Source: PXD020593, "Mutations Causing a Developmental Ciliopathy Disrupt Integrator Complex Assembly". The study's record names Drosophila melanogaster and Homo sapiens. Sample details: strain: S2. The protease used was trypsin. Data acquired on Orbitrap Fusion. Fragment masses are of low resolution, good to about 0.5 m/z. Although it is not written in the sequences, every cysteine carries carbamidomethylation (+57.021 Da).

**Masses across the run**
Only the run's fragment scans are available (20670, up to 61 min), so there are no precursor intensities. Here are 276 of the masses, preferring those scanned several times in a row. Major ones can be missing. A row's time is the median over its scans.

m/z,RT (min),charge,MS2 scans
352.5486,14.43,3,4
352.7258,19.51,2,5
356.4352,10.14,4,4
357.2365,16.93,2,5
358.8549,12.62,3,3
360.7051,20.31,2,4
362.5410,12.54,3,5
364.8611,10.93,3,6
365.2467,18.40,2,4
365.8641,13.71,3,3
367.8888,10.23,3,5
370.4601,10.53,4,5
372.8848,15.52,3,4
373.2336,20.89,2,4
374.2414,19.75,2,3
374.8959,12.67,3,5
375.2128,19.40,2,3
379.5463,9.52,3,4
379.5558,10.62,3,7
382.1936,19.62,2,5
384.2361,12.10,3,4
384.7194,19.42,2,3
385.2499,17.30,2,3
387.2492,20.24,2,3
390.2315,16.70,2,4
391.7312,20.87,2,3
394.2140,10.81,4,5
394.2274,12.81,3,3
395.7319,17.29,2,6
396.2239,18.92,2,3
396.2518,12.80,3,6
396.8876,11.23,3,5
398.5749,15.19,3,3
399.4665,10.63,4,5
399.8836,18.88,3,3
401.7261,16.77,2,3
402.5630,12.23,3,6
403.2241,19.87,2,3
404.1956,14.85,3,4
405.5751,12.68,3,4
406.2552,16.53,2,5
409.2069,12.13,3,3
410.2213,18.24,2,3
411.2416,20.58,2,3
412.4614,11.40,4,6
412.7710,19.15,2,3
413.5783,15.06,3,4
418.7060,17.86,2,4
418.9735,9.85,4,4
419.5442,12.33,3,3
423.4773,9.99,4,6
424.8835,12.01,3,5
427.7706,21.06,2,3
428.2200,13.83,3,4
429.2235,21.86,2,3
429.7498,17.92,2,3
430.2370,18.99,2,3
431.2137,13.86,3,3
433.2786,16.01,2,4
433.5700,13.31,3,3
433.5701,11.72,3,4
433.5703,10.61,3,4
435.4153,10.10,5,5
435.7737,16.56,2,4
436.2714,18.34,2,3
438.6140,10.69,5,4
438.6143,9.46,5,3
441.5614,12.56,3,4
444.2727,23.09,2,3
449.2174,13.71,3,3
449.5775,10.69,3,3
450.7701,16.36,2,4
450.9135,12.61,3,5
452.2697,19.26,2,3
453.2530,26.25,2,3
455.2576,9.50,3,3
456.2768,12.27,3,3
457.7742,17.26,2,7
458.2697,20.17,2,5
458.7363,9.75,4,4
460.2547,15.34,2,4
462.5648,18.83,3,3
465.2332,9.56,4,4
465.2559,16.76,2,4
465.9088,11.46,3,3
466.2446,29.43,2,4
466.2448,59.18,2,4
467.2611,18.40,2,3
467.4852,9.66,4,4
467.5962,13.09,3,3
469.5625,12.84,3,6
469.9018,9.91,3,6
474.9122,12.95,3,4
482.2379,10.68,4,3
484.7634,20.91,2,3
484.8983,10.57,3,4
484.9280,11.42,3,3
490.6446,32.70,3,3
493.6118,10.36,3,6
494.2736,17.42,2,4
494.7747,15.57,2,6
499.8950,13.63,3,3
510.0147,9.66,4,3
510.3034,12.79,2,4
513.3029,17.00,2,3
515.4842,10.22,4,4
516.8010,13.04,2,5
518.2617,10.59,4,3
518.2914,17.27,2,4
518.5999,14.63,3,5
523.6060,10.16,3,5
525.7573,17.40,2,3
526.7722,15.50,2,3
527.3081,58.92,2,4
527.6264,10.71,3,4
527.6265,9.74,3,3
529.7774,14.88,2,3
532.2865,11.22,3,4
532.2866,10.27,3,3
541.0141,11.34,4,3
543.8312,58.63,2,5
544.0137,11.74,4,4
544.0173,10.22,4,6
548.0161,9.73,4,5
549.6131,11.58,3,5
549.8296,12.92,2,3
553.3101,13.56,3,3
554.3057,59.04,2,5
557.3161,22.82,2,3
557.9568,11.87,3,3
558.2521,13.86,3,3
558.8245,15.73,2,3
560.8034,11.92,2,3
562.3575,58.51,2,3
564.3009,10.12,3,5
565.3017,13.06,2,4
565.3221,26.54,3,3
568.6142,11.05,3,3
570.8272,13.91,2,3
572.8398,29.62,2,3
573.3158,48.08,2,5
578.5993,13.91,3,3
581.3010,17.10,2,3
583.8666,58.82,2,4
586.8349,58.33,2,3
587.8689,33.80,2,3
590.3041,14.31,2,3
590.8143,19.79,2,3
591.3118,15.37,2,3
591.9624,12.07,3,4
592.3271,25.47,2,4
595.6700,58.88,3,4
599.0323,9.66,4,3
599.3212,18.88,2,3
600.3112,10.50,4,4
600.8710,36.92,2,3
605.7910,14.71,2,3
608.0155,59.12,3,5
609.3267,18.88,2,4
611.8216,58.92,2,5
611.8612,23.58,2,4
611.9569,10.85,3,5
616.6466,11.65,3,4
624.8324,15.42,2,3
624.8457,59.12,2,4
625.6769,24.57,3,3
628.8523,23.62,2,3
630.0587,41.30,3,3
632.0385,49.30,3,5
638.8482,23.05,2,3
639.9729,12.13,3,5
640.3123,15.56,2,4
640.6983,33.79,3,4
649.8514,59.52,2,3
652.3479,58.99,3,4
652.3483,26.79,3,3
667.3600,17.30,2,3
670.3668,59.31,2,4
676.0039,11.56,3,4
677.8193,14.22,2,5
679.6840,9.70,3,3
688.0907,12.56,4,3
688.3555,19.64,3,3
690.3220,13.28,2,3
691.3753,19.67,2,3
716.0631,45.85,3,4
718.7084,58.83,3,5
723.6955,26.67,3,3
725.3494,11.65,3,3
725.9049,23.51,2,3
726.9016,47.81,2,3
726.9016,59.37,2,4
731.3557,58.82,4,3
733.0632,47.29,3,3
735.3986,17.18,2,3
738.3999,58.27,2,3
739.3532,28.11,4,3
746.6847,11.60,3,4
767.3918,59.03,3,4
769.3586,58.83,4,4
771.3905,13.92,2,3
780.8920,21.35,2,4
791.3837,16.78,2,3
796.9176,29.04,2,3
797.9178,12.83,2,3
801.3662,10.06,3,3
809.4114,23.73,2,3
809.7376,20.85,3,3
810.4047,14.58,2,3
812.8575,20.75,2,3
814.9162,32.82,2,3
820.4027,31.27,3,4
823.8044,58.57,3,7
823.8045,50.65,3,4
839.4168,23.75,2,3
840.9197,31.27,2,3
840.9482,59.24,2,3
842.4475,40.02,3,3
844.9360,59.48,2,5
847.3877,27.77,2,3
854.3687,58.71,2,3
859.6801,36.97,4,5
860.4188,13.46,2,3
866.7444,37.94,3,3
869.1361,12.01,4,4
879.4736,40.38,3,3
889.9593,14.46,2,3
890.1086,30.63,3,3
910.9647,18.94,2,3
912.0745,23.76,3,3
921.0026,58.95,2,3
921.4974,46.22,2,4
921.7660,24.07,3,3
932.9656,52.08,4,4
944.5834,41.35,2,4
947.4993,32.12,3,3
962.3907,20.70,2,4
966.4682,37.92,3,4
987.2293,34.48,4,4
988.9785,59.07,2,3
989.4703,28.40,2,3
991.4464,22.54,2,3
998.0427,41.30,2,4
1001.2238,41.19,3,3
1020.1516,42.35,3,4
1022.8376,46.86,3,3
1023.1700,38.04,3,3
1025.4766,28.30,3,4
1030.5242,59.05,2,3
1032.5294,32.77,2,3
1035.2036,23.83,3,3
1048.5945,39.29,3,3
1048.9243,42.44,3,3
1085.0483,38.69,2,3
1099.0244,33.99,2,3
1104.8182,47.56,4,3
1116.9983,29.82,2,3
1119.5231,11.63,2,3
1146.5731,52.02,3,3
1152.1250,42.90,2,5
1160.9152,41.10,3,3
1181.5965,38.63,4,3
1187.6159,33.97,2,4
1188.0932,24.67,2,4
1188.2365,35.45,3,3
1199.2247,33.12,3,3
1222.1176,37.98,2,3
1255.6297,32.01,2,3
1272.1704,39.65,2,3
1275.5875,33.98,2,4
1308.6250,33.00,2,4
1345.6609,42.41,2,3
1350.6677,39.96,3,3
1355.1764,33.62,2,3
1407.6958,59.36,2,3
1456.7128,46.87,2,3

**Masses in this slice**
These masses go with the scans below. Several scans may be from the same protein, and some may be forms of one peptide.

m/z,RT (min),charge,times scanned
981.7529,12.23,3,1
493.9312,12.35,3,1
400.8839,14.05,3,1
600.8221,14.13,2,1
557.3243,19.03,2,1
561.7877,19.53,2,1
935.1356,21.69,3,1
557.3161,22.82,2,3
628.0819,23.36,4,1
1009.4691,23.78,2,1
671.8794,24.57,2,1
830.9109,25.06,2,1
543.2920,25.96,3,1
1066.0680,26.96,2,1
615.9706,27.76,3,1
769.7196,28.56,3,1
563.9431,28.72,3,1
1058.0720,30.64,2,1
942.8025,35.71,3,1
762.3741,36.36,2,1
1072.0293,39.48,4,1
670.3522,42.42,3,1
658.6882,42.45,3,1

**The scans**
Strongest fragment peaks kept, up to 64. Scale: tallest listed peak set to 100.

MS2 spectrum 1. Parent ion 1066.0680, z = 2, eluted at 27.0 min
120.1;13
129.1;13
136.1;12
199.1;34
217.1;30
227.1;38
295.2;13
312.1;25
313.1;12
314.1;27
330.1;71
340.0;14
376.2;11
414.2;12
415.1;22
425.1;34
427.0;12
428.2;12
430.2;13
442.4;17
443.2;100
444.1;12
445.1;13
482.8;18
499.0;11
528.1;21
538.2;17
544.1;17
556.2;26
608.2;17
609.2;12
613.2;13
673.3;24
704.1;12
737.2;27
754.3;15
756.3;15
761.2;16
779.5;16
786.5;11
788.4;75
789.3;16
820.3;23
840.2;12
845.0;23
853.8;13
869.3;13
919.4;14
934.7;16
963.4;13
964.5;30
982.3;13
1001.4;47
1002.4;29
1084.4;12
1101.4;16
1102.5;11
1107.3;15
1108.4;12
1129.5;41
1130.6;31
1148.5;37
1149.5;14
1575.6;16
What it could be:
1. ILSELPTTQGQLLENM[Oxidation]SLK (confidence 99%)
From: Integrator complex subunit 10 (IntS10, Q9VZM7)
Matched peaks:
- b4, 443.2
- y14^2, 788.4
- y3-NH3, 330.1
- b2, 227.1
- y10, 1148.5
- a2, 199.1
- b4-H2O, 425.1
- b3, 314.1
- y6, 737.2
- b5, 556.2
- y15^2, 845.0
- a4, 415.1
- a5, 528.1
- y5, 608.2
- b5-H2O, 538.2
- y14, 1575.6
- y14-H2O^2, 779.5
- b7, 754.3
- y10 13C, 1149.5
- y8, 963.4
- y1-H2O, 129.1
- b4 13C, 444.1

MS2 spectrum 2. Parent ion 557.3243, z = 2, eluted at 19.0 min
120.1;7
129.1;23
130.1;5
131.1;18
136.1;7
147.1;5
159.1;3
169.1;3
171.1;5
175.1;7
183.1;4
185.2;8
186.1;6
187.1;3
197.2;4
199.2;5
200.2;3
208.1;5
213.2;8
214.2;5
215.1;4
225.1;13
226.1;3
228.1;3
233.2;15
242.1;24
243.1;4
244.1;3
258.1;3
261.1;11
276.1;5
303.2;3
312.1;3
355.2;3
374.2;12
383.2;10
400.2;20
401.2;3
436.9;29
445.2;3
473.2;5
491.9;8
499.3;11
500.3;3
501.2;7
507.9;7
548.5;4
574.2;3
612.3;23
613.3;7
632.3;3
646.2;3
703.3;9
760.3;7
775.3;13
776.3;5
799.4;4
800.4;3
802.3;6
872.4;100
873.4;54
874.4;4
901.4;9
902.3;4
What it could be:
1. IQPYLVPQR (confidence 99%)
From: Protein tramtrack, beta isoform (ttk, P17789)
Matched peaks:
- y7, 872.4
- y7 13C, 873.4
- y7^2, 436.9
- b2, 242.1
- y5, 612.3
- y3, 400.2
- b2-NH3, 225.1
- y6, 775.3
- y4, 499.3
- y3-NH3, 383.2
- Imm-Y, 136.1
- y1, 175.1
- y5 13C, 613.3
- y6 13C, 776.3
- y3 13C, 401.2
- y2, 303.2
- y4 13C, 500.3

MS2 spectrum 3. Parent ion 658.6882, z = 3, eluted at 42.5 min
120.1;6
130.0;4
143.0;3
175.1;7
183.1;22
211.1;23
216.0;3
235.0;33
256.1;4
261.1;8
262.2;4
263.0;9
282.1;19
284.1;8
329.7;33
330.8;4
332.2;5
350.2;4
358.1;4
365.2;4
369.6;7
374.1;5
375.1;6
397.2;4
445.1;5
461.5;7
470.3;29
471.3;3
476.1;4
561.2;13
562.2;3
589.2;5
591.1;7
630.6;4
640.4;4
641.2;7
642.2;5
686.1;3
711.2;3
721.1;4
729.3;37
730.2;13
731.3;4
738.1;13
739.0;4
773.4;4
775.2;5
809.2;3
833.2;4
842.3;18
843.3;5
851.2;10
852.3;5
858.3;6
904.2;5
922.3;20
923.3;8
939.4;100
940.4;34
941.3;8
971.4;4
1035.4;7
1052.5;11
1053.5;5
What it could be:
1. DFSQLM[Oxidation]LALPLAPWISR (confidence 99%)
From: Integrator complex subunit 10 (IntS10, Q9VZM7)
Matched peaks:
- y8, 939.4
- y6, 729.3
- y8 13C, 940.4
- y5^2, 329.7
- a2, 235.0
- y8^2, 470.3
- b8, 922.3
- y7, 842.3
- y6 13C, 730.2
- y4, 561.2
- b6, 738.1
- y9, 1052.5
- b7, 851.2
- b2, 263.0
- b8 13C, 923.3
- b9, 1035.4
- y1, 175.1
- b5, 591.1
- y5-NH3, 641.2
- Imm-F, 120.1
- y3, 375.1
- y7 13C, 843.3
- b7 13C, 852.3
- y9 13C, 1053.5
- b6 13C, 739.0
- b3, 350.2
- y3-NH3, 358.1
- b7-H2O, 833.2
- y6-H2O, 711.2

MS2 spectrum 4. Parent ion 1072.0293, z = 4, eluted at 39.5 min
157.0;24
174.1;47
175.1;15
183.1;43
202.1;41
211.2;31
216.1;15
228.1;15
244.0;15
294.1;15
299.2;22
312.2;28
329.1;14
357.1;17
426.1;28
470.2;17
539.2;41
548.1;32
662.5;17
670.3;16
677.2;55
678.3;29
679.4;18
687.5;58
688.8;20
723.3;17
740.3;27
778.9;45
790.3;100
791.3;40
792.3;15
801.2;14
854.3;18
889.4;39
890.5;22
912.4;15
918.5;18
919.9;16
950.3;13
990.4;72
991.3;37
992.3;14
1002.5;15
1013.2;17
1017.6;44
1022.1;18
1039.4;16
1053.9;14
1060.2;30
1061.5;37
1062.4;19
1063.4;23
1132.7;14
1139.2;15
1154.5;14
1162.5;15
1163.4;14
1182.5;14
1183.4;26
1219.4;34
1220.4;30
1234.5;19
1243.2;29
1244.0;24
What it could be:
1. NSPLTNIMMSELNELLPEDKGHNFLDLGTATVLENQMR (confidence 90%)
From: Eukaryotic translation initiation factor 3 subunit H (eIF3h, Q9U9Q4)
Matched peaks:
- y6, 790.3
- y8, 990.4
- y5, 677.2
- a2, 174.1
- b2, 202.1
- y6 13C, 791.3
- y7, 889.4
- y9, 1061.5
- y8 13C, 991.3
- y11, 1219.4
- y4, 548.1
- y11 13C, 1220.4
- y5 13C, 678.3
- y22^2, 1243.2
- b7, 740.3
- y1-H2O, 157.0
- y7 13C, 890.5
- b3, 299.2
- y9 13C, 1062.4
- b8-NH3 or y15^2, 854.3
- b7-NH3 or b13^2, 723.3
- y10, 1162.5
- b9, 1002.5
- y10 13C, 1163.4
- y31^3, 1182.5

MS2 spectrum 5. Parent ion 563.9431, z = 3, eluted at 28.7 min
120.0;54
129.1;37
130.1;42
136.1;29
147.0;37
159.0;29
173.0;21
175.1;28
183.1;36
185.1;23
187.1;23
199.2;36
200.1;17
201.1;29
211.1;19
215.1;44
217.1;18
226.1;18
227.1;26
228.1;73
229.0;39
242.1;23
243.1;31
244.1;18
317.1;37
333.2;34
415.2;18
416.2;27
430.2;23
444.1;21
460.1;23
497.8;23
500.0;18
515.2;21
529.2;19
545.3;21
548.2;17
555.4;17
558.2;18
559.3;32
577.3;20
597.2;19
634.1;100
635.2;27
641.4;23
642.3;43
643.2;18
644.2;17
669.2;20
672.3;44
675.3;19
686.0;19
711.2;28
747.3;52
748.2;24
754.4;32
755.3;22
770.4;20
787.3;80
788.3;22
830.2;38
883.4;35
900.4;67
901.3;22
What it could be:
1. MGQVVEADILGDEWK (confidence 99%)
From: Small ribosomal subunit protein eS6 (RpS6, P29327)
Matched peaks:
- y5, 634.1
- y6, 747.3
- b8, 830.2
- b3, 317.1
- y1, 147.0
- y1-H2O, 129.1
- y2, 333.2
- Imm-W, 159.0
- b4, 416.2
- y5 13C, 635.2
- y6 13C, 748.2
- b5, 515.2
- y3-H2O, 444.1
- y4, 577.3
- parent-H2O^3, 558.2

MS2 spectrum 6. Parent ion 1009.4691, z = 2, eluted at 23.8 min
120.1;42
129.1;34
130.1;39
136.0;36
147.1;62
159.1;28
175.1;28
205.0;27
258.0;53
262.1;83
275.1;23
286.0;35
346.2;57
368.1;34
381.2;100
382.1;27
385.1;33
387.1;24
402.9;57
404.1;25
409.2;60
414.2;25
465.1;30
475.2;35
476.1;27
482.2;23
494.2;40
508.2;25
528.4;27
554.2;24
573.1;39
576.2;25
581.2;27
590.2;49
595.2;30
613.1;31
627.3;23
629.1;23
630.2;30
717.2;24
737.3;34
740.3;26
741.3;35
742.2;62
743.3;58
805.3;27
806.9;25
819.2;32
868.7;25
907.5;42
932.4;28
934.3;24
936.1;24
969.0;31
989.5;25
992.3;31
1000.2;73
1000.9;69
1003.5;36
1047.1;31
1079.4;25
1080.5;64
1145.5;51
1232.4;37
What it could be:
1. GFGFITYSHSSMIDEAQK (confidence 99%)
From: Heterogeneous nuclear ribonucleoprotein A1 (Hrb98DE, P07909)
Matched peaks:
- b3, 262.1
- parent-H2O^2, 1000.2
- y1, 147.1
- b4, 409.2
- y3, 346.2
- y10, 1145.5
- y5, 590.2
- y16^2, 907.5
- Imm-F, 120.1
- a5, 494.2
- y11, 1232.4
- Imm-Y, 136.0
- y4, 475.2
- y1-H2O, 129.1
- a6, 595.2
- b2, 205.0
- y14^2, 805.3
- b10-H2O, 1079.4
- y2, 275.1

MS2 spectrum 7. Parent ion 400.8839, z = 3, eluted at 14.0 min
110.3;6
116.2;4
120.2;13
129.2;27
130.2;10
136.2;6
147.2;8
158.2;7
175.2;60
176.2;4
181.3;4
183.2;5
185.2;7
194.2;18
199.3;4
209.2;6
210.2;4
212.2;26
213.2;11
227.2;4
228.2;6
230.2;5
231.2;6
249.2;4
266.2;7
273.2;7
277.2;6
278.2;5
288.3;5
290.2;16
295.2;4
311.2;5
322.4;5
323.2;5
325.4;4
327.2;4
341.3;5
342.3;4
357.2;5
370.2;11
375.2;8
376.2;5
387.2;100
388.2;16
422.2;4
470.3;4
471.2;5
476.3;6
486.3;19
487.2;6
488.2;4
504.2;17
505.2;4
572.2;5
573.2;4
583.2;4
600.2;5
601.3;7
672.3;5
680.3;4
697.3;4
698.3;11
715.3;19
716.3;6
What it could be:
1. KVFEPNVPDR (confidence 99%)
From: Integrator complex subunit 10 (IntS10, Q9VZM7)
Matched peaks:
- y3, 387.2
- y1, 175.2
- b6, 715.3
- y4, 486.3
- y3^2, 194.2
- b4, 504.2
- y2, 290.2
- y3 13C, 388.2
- Imm-F, 120.2
- y3-NH3, 370.2
- b3, 375.2
- b5, 601.3
- b2, 228.2
- b6 13C, 716.3
- b3-H2O, 357.2
- y5, 600.2
- b4 13C, 505.2

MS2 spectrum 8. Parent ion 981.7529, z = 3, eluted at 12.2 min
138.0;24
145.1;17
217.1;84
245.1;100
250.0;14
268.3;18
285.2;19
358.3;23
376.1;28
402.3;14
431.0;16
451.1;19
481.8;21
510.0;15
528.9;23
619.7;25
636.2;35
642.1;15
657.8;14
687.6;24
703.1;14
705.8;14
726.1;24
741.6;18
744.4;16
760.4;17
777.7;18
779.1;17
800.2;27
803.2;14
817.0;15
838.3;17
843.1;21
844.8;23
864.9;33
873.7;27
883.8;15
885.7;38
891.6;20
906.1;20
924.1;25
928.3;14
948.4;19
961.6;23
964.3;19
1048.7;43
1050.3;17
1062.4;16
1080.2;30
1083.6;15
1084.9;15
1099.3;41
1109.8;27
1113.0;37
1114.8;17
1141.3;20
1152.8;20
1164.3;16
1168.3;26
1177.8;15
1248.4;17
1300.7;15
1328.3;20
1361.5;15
What it could be:
1. MIVSCGAGAGNNSSNSSSSNNSSHSSSDIK (confidence 90%)
From: Capicua, isoform G (cic, A0A0B4KGD7)
Matched peaks:
- b2, 245.1
- a2, 217.1
- y21^2, 1048.7
- y23^2, 1113.0
- y6, 636.2
- y3-NH3, 358.3
- y8^2 or b4, 431.0
- y22^2, 1084.9
- y27^2, 1300.7

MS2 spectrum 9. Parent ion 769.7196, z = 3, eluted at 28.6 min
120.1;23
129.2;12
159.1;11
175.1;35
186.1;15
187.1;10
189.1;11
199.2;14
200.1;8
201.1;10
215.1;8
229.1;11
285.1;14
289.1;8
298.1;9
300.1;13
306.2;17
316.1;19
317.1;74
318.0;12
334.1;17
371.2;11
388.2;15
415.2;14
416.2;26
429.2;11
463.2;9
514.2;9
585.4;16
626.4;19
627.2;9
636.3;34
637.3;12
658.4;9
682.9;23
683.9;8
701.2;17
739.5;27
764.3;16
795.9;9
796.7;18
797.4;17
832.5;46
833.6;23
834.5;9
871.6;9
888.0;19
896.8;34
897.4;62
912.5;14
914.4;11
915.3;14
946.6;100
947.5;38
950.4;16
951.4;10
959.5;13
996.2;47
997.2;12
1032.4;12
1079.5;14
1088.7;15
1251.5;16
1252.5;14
Compared with scan 5, the neutral mass is about 617.33 Da heavier. The peaks in common include scan 5's b3. Moved by the same mass: scan 5's y1 to 764.3 (y6 here), y2 to 950.4 (y7 here), y5 to 1251.5 (y10 here).
What it could be:
1. MGQVVEADILGDEWKGYQLR (confidence 99%)
From: Small ribosomal subunit protein eS6 (RpS6, P29327)
Matched peaks:
- y16^2 or b17^2, 946.6
- b3, 317.1
- y15^2, 897.4
- y17^2, 996.2
- y14^2, 832.5
- y1, 175.1
- y5, 636.3
- y12^2, 739.5
- y3 or b4, 416.2
- y11^2, 682.9
- y10^2, 626.4
- y15-H2O^2, 888.0
- y13^2, 797.4
- y7, 950.4
- y10, 1251.5
- y6, 764.3
- a4, 388.2
- y19^2, 1088.7
- y10 13C, 1252.5
- y8, 1079.5
- y5 13C, 637.3
- b2, 189.1
- Imm-W, 159.1
- y7 13C, 951.4
- a3, 289.1

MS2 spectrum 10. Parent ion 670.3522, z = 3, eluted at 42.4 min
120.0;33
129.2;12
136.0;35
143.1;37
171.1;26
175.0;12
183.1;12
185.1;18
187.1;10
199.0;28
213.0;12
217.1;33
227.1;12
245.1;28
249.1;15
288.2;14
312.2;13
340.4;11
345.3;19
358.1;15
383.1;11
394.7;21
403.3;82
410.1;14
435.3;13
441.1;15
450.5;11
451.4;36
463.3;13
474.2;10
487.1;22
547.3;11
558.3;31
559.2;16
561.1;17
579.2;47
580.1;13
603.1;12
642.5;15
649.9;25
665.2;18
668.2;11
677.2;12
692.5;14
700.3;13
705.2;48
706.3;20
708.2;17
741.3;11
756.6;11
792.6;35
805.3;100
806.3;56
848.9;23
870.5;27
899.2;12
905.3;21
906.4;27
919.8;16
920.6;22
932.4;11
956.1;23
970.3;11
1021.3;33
What it could be:
1. GIPFLEAFLTDPEQYLR (confidence 99%)
From: Spc105-related, isoform B (Spc105R, M9PIC9)
Matched peaks:
- y6, 805.3
- y6^2, 403.3
- y6 13C, 806.3
- y4, 579.2
- a2, 143.1
- y3, 451.4
- Imm-Y, 136.0
- Imm-F, 120.0
- y8, 1021.3
- b2, 171.1
- y5, 708.2
- y15^2, 919.8
- b12-H2O^2, 642.5
- y2, 288.2
- y4 13C, 580.1
- b11^2, 603.1
- y1, 175.0
- y11^2, 677.2
- y12^2, 741.3

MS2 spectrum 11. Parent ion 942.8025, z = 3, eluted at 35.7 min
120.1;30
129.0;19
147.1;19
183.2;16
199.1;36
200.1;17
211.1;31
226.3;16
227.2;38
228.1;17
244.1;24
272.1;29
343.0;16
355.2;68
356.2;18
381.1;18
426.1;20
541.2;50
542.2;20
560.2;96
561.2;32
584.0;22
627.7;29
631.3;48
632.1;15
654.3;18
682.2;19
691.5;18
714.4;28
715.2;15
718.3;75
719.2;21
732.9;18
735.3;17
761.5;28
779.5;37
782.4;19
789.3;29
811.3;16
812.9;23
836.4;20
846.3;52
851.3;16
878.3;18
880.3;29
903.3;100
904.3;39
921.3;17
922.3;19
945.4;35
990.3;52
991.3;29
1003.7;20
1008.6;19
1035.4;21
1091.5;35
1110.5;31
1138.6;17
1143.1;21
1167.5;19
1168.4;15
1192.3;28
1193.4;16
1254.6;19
What it could be:
1. LLQPPWWDELNELTTSGGASAPASSAK (confidence 99%)
From: Capicua, isoform G (cic, A0A0B4KGD7)
Matched peaks:
- y11, 903.3
- y6, 560.2
- y8, 718.3
- b3, 355.2
- y10, 846.3
- y12, 990.3
- y7, 631.3
- y11 13C, 904.3
- b2, 227.2
- a2, 199.1
- y13, 1091.5
- y6 13C, 561.2
- y9, 789.3
- y12 13C, 991.3
- b12^2, 761.5
- y8 13C, 719.2
- y1, 147.1
- y1-H2O, 129.0
- b3 13C, 356.2
- b6, 735.3
- b7, 921.3
- y7 13C, 632.1

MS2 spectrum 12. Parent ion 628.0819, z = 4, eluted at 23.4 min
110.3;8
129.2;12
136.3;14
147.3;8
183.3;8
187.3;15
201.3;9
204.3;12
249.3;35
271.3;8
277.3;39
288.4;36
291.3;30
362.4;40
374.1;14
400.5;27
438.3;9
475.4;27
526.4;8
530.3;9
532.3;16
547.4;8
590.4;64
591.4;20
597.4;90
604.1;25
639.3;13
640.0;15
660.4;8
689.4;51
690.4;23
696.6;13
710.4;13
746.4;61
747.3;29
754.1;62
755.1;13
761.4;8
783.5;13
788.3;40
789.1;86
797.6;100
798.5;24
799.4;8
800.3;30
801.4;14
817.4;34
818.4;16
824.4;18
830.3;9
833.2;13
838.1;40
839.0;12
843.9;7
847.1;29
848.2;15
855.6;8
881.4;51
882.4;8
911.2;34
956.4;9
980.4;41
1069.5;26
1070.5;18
What it could be:
1. TIRYPDPLIHANDSVQVDIASGK (confidence 99%)
From: Small ribosomal subunit protein eS4 (RpS4, P41042)
Matched peaks:
- b14^2, 797.6
- y6, 590.4
- b13^2, 754.1
- b6, 746.4
- y7, 689.4
- b15-H2O^2, 838.1
- y4, 362.4
- b16^2, 911.2
- y8, 817.4
- y3, 291.3
- b15^2, 847.1
- b6 13C, 747.3
- y5, 475.4
- b9, 1069.5
- b10^2, 604.1
- y7 13C, 690.4
- y6 13C, 591.4
- b9 13C, 1070.5
- b14^3, 532.3
- y8 13C, 818.4
- Imm-Y, 136.3
- b6^2, 374.1
- b11^2, 639.3
- b12^2, 696.6
- y2, 204.3
- b8, 956.4
- y1, 147.3
- Imm-H, 110.3

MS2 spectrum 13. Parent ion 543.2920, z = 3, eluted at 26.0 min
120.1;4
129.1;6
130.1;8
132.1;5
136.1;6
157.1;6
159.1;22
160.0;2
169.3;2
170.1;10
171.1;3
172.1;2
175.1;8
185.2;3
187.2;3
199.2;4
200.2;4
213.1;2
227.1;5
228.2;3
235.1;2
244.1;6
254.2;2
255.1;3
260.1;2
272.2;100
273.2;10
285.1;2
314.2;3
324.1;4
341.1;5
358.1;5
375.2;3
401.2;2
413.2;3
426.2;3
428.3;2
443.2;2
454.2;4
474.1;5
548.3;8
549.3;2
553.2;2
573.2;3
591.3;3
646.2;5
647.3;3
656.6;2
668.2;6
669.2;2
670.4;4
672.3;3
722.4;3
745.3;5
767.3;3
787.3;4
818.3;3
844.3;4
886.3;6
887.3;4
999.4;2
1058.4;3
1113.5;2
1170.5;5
What it could be:
1. WGNIVDVVVMKDPR (confidence 99%)
From: Heterogeneous nuclear ribonucleoprotein A1 (Hrb98DE, P07909)
Matched peaks:
- y2, 272.2
- Imm-W, 159.1
- y1, 175.1
- b10-H2O^2, 548.3
- b2, 244.1
- y6, 745.3
- y5, 646.2
- b3, 358.1
- b3-NH3, 341.1
- b4-NH3, 454.2
- y2-NH3, 255.1
- b10, 1113.5
- y2-H2O, 254.2

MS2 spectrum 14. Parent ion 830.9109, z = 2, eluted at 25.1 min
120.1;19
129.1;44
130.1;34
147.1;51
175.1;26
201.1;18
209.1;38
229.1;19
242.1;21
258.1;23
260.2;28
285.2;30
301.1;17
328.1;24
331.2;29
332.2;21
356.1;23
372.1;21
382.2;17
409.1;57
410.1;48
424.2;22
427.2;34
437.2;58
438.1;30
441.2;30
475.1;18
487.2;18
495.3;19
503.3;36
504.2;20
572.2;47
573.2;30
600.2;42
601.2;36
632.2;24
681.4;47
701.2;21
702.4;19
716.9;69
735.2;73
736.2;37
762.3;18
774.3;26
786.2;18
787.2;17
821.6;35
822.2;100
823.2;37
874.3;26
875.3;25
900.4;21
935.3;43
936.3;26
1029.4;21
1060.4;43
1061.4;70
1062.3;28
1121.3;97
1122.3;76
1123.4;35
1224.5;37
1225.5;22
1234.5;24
What it could be:
1. AAVNALGELSPGGSMMR (confidence 99%)
From: General transcription factor IIH subunit 1 (Tfb1, Q960E8)
Matched peaks:
- y8, 822.2
- y11, 1121.3
- y11 13C, 1122.3
- y7, 735.2
- y3, 437.2
- b5-H2O, 409.1
- y9, 935.3
- y7 13C, 736.2
- y8 13C, 823.2
- b14, 1224.5
- parent-H2O^2, 821.6
- b5, 427.2
- y1, 175.1
- y9 13C, 936.3
- y12, 1234.5
- a4, 328.1
- b4, 356.1
- b14 13C, 1225.5
- b3, 242.1
- y14-H2O^2, 701.2

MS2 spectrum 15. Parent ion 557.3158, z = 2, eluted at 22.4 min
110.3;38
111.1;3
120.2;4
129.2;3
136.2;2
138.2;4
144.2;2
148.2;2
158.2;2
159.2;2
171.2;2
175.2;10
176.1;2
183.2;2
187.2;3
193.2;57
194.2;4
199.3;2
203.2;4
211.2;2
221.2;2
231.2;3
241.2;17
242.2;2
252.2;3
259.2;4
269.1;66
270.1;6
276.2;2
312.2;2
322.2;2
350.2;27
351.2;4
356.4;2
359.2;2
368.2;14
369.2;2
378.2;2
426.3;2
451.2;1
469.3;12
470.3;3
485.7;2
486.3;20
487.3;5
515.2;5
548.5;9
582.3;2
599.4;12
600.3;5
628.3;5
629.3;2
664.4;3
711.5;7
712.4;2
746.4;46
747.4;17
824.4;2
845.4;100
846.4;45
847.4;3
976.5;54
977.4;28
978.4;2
What it could be:
1. HMVFLPLTR (confidence 99%)
From: Integrator complex subunit 10 (IntS10, Q9VZM7)
Matched peaks:
- y7, 845.4
- b2, 269.1
- y8, 976.5
- y6, 746.4
- y7 13C, 846.4
- y8 13C, 977.4
- b3-H2O, 350.2
- y4, 486.3
- a2, 241.2
- y6 13C, 747.4
- b3, 368.2
- y4-NH3, 469.3
- y5, 599.4
- y1, 175.2
- parent-H2O^2, 548.5
- b5, 628.3
- b4, 515.2
- Imm-F, 120.2
- y2-NH3, 259.2
- y4-NH3 13C, 470.3
- b3 13C, 369.2
- b5 13C, 629.3
- y2, 276.2

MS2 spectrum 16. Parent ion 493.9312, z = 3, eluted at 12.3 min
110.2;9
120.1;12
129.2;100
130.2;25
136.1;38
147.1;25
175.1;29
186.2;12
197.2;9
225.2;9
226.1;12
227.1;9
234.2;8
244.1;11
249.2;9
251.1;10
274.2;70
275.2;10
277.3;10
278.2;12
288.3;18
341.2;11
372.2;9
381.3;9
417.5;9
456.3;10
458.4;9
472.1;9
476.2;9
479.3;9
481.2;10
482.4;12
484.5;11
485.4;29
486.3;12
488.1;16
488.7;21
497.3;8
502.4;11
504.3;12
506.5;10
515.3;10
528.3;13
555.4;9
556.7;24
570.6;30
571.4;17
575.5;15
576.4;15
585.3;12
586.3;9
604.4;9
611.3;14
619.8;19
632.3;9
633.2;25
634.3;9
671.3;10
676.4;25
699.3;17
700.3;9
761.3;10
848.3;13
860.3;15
What it could be:
1. KLYNLSKEDDVR (confidence 99%)
From: Small ribosomal subunit protein eS6 (RpS6, P29327)
Matched peaks:
- y2, 274.2
- Imm-Y, 136.1
- y1, 175.1
- y11^2, 676.4
- y5, 633.2
- b8^2, 488.7
- y10^2, 619.8
- parent-H2O^3, 488.1
- y7, 848.3
- y4, 504.3
- y6, 761.3
- y8^2, 481.2
- y5 13C, 634.3
- y6^2, 381.3
- b2-NH3, 225.2
- b5, 632.3
- y3-NH3 or y6-H2O^2, 372.2

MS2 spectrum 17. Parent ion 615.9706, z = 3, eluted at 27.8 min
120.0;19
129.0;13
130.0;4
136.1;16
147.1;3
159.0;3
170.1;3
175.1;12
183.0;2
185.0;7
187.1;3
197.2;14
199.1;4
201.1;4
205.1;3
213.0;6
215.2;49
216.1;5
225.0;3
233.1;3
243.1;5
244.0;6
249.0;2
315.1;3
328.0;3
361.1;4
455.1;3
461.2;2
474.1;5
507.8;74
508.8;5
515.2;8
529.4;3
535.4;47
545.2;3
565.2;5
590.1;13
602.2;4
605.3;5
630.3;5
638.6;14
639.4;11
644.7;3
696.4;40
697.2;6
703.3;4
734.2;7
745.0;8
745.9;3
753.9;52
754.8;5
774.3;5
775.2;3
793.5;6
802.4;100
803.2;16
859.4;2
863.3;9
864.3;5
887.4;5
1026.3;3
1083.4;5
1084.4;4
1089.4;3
What it could be:
1. EIPDDFDLRDDNLLR (confidence 99%)
From: polynucleotide adenylyltransferase (hrg, A0A0B4KG96)
Matched peaks:
- y13^2, 802.4
- y8^2, 507.8
- y12^2, 753.9
- a2, 215.2
- y13^3, 535.4
- y11^2, 696.4
- Imm-F, 120.0
- y10^2, 638.6
- y1, 175.1
- y12-H2O^2 or y6, 745.0
- y4, 515.2
- y5, 630.3
- b2, 243.1
- y9^2, 565.2
- b2-H2O, 225.0
- b4, 455.1

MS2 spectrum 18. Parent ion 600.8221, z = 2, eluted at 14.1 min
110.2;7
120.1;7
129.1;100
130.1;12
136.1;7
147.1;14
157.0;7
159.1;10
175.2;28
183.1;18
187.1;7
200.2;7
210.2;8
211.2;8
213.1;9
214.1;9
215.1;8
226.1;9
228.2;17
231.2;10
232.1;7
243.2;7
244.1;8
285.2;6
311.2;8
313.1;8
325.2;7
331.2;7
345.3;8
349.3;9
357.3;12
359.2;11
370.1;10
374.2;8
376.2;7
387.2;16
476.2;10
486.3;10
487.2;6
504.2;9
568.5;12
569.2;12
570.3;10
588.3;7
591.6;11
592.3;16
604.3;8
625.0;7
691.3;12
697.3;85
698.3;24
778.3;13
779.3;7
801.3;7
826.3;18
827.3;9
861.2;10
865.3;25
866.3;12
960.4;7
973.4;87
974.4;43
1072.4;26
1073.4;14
Same neutral mass as scan 7, at another charge and at about the same time. Recurring here: scan 7's b2, b4, y1 and y3.
What it could be:
1. KVFEPNVPDR (confidence 99%)
From: Integrator complex subunit 10 (IntS10, Q9VZM7)
Matched peaks:
- y8, 973.4
- y6, 697.3
- y8 13C, 974.4
- y1, 175.2
- y9, 1072.4
- y7, 826.3
- b2, 228.2
- y3, 387.2
- y9 13C, 1073.4
- b3-H2O, 357.3
- parent-H2O^2, 591.6
- y3-NH3, 370.1
- y4 or b4-H2O, 486.3
- a4, 476.2
- y6^2 or b6-H2O^2, 349.3
- y7 13C, 827.3
- b4, 504.2
- b2-NH3, 211.2
- b2-H2O, 210.2
- Imm-F, 120.1
- a2, 200.2
- y1-H2O, 157.0

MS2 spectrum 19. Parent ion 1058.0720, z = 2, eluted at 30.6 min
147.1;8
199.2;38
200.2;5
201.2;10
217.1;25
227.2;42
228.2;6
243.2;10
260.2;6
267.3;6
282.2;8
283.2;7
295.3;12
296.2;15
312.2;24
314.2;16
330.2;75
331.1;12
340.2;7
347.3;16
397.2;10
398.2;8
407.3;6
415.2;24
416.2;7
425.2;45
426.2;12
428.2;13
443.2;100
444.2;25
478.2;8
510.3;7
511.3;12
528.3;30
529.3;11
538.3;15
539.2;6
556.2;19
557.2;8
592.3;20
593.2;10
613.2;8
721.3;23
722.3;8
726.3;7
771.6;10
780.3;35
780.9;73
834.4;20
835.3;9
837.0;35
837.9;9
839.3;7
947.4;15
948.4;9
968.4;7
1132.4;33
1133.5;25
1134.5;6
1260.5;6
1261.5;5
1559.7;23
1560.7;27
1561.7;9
Relative to scan 1, this peptide measures about 15.99 Da lighter. Recurring here: that scan's b2, b3, b4 and b5. Moved by the same mass: scan 1's y5 to 592.3, y6 to 721.3, y8 to 947.4, y10 to 1132.4, y14 to 1559.7.
What it could be:
1. ILSELPTTQGQLLENMSLK (confidence 99%)
From: Integrator complex subunit 10 (IntS10, Q9VZM7)
Matched peaks:
- b4, 443.2
- y3-NH3, 330.2
- y14^2, 780.9
- b4-H2O, 425.2
- b2, 227.2
- a2, 199.2
- y15^2, 837.0
- y10, 1132.4
- a5, 528.3
- y14 13C, 1560.7
- y10 13C, 1133.5
- b4 13C, 444.2
- a4, 415.2
- y6, 721.3
- y14, 1559.7
- y5, 592.3
- y7, 834.4
- b5, 556.2
- b3, 314.2
- y3, 347.3
- y8, 947.4
- b5-H2O or y9^2, 538.3
- b3-H2O, 296.2
- b4-H2O 13C, 426.2
- y2-NH3, 243.2
- y5 13C, 593.2
- y7 13C, 835.3
- y8 13C, 948.4
- y4, 478.2
- y6 13C, 722.3
- y1, 147.1
- b5 13C, 557.2
- a7, 726.3
- y11, 1260.5
- y2, 260.2
- y11 13C, 1261.5

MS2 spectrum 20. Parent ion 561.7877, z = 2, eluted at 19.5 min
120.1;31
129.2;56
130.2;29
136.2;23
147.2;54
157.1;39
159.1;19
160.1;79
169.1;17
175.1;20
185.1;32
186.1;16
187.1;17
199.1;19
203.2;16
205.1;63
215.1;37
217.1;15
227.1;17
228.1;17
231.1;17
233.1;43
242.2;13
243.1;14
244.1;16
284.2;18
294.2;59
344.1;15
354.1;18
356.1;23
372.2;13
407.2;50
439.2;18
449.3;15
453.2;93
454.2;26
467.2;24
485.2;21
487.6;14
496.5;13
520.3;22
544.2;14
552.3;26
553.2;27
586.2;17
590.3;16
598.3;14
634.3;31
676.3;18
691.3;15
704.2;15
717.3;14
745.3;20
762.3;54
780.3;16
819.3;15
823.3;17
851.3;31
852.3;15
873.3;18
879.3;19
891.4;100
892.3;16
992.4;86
What it could be: unassigned

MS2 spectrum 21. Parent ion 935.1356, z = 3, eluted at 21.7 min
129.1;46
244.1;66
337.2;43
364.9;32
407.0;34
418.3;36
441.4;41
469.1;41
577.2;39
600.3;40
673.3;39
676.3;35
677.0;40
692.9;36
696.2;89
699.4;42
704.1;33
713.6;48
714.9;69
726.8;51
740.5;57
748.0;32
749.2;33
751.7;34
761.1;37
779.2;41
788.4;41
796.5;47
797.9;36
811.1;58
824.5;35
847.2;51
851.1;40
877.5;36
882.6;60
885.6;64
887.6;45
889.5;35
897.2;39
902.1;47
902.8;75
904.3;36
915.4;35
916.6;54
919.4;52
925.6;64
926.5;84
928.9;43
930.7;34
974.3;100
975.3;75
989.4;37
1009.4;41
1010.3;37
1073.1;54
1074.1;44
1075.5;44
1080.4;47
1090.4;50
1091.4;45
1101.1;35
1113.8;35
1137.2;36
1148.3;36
What it could be:
1. KVPAAGAGAGTGAAGCEAMTVPSGNIVYPK as its M+1 isotope (confidence 90%)
From: Capicua, isoform G (cic, A0A0B4KGD7)
Matched peaks:
- y9, 974.3
- y9 13C, 975.3
- y2, 244.1
- b17^2, 713.6
- b14, 1080.4
- parent-H2O^3, 928.9
- b13, 1009.4
- y17^2, 897.2
- y8, 877.5
- y3, 407.0
- b18^2, 749.2

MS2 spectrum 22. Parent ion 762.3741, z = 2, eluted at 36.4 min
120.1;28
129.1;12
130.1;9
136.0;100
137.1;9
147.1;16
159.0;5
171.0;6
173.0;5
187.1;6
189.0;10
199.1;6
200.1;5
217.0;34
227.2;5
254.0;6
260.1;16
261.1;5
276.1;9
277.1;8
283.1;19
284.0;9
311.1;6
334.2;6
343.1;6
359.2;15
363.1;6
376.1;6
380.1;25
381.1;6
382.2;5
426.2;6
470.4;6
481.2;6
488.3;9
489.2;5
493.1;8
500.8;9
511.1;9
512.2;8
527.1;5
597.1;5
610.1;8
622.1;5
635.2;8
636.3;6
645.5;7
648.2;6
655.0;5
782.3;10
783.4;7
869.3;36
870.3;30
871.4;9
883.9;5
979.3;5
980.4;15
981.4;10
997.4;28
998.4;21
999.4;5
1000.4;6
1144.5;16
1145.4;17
What it could be:
1. TDYFQSFFEVLK (confidence 99%)
From: polynucleotide adenylyltransferase (hrg, A0A0B4KG96)
Matched peaks:
- Imm-Y, 136.0
- y7, 869.3
- b2, 217.0
- y8, 997.4
- Imm-F, 120.1
- b3, 380.1
- y8 13C, 998.4
- y2, 260.1
- y1, 147.1
- y9, 1144.5
- y3, 359.2
- y8-NH3, 980.4
- y1-H2O, 129.1
- a2, 189.0
- y8-NH3 13C, 981.4
- y6, 782.3
- y4, 488.3
- y5, 635.2
- b2-H2O, 199.1
- b3 13C, 381.1
- b4, 527.1
- y8-H2O, 979.3

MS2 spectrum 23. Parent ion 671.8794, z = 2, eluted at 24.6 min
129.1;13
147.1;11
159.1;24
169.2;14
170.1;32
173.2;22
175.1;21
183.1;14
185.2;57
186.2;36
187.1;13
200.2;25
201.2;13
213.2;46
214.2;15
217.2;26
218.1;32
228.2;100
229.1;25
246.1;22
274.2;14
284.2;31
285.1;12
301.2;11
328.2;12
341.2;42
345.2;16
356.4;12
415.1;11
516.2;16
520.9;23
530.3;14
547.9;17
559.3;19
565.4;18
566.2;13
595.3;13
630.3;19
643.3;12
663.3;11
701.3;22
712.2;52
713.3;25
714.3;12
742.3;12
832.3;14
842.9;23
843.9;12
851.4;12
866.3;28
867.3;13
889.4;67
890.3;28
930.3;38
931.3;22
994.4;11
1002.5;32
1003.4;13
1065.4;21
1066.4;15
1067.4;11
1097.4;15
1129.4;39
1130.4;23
What it could be:
1. LNIIGMAAGGAQVK (confidence 99%)
From: Protein tramtrack, beta isoform (ttk, P17789)
Matched peaks:
- b2 or y2-H2O, 228.2
- y10, 889.4
- b3, 341.2
- y11, 1002.5
- y10 13C, 890.3
- y8, 701.3
- y2, 246.1
- y6, 559.3
- y7, 630.3
- b12, 1097.4
- y9, 832.3
- y11 13C, 1003.4
- y1, 147.1

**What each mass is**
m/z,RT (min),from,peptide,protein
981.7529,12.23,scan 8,MIVSCGAGAGNNSSNSSSSNNSSHSSSDIK,cic
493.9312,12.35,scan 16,KLYNLSKEDDVR,RpS6
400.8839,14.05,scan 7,KVFEPNVPDR,IntS10
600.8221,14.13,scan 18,KVFEPNVPDR,IntS10
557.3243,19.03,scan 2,IQPYLVPQR,ttk
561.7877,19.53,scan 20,not assigned,-
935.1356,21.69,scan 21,KVPAAGAGAGTGAAGCEAMTVPSGNIVYPK as its M+1 isotope,cic
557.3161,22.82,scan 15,HMVFLPLTR,IntS10
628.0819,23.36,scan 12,TIRYPDPLIHANDSVQVDIASGK,RpS4
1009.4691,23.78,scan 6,GFGFITYSHSSMIDEAQK,Hrb98DE
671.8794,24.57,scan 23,LNIIGMAAGGAQVK,ttk
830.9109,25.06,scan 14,AAVNALGELSPGGSMMR,Tfb1
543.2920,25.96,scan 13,WGNIVDVVVMKDPR,Hrb98DE
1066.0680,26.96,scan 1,ILSELPTTQGQLLENM[Oxidation]SLK,IntS10
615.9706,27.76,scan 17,EIPDDFDLRDDNLLR,hrg
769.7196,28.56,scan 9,MGQVVEADILGDEWKGYQLR,RpS6
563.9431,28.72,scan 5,MGQVVEADILGDEWK,RpS6
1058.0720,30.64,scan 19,ILSELPTTQGQLLENMSLK,IntS10
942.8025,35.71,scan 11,LLQPPWWDELNELTTSGGASAPASSAK,cic
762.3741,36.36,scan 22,TDYFQSFFEVLK,hrg
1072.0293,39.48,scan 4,NSPLTNIMMSELNELLPEDKGHNFLDLGTATVLENQMR,eIF3h
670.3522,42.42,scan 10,GIPFLEAFLTDPEQYLR,Spc105R
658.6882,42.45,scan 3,DFSQLM[Oxidation]LALPLAPWISR,IntS10

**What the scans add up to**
- Scans 1, 3, 7, 15, 18 and 19: 4 peptides of Integrator complex subunit 10 (IntS10, Q9VZM7). These scans cover residues 354-370, 425-443, 447-455 and 473-482 of its 631 residues.
- Scans 2 and 23: 2 peptides of Protein tramtrack, beta isoform (ttk, P17789). These scans cover residues 150-158 and 371-384 of its 643 residues.
- Scans 5, 9 and 16: 3 peptides of Small ribosomal subunit protein eS6 (RpS6, P29327). These scans cover residues 32-51 and 143-154 of its 248 residues.
- Scans 6 and 13: 2 peptides of Heterogeneous nuclear ribonucleoprotein A1 (Hrb98DE, P07909). These scans cover residues 54-67 and 73-90 of its 365 residues.
- Scans 8, 11 and 21: 3 peptides of Capicua, isoform G (cic, A0A0B4KGD7). These scans cover residues 173-202, 420-446 and 448-477 of its 2150 residues.
- Scans 17 and 22: 2 peptides of polynucleotide adenylyltransferase (hrg, A0A0B4KG96). These scans cover residues 135-146 and 185-199 of its 827 residues.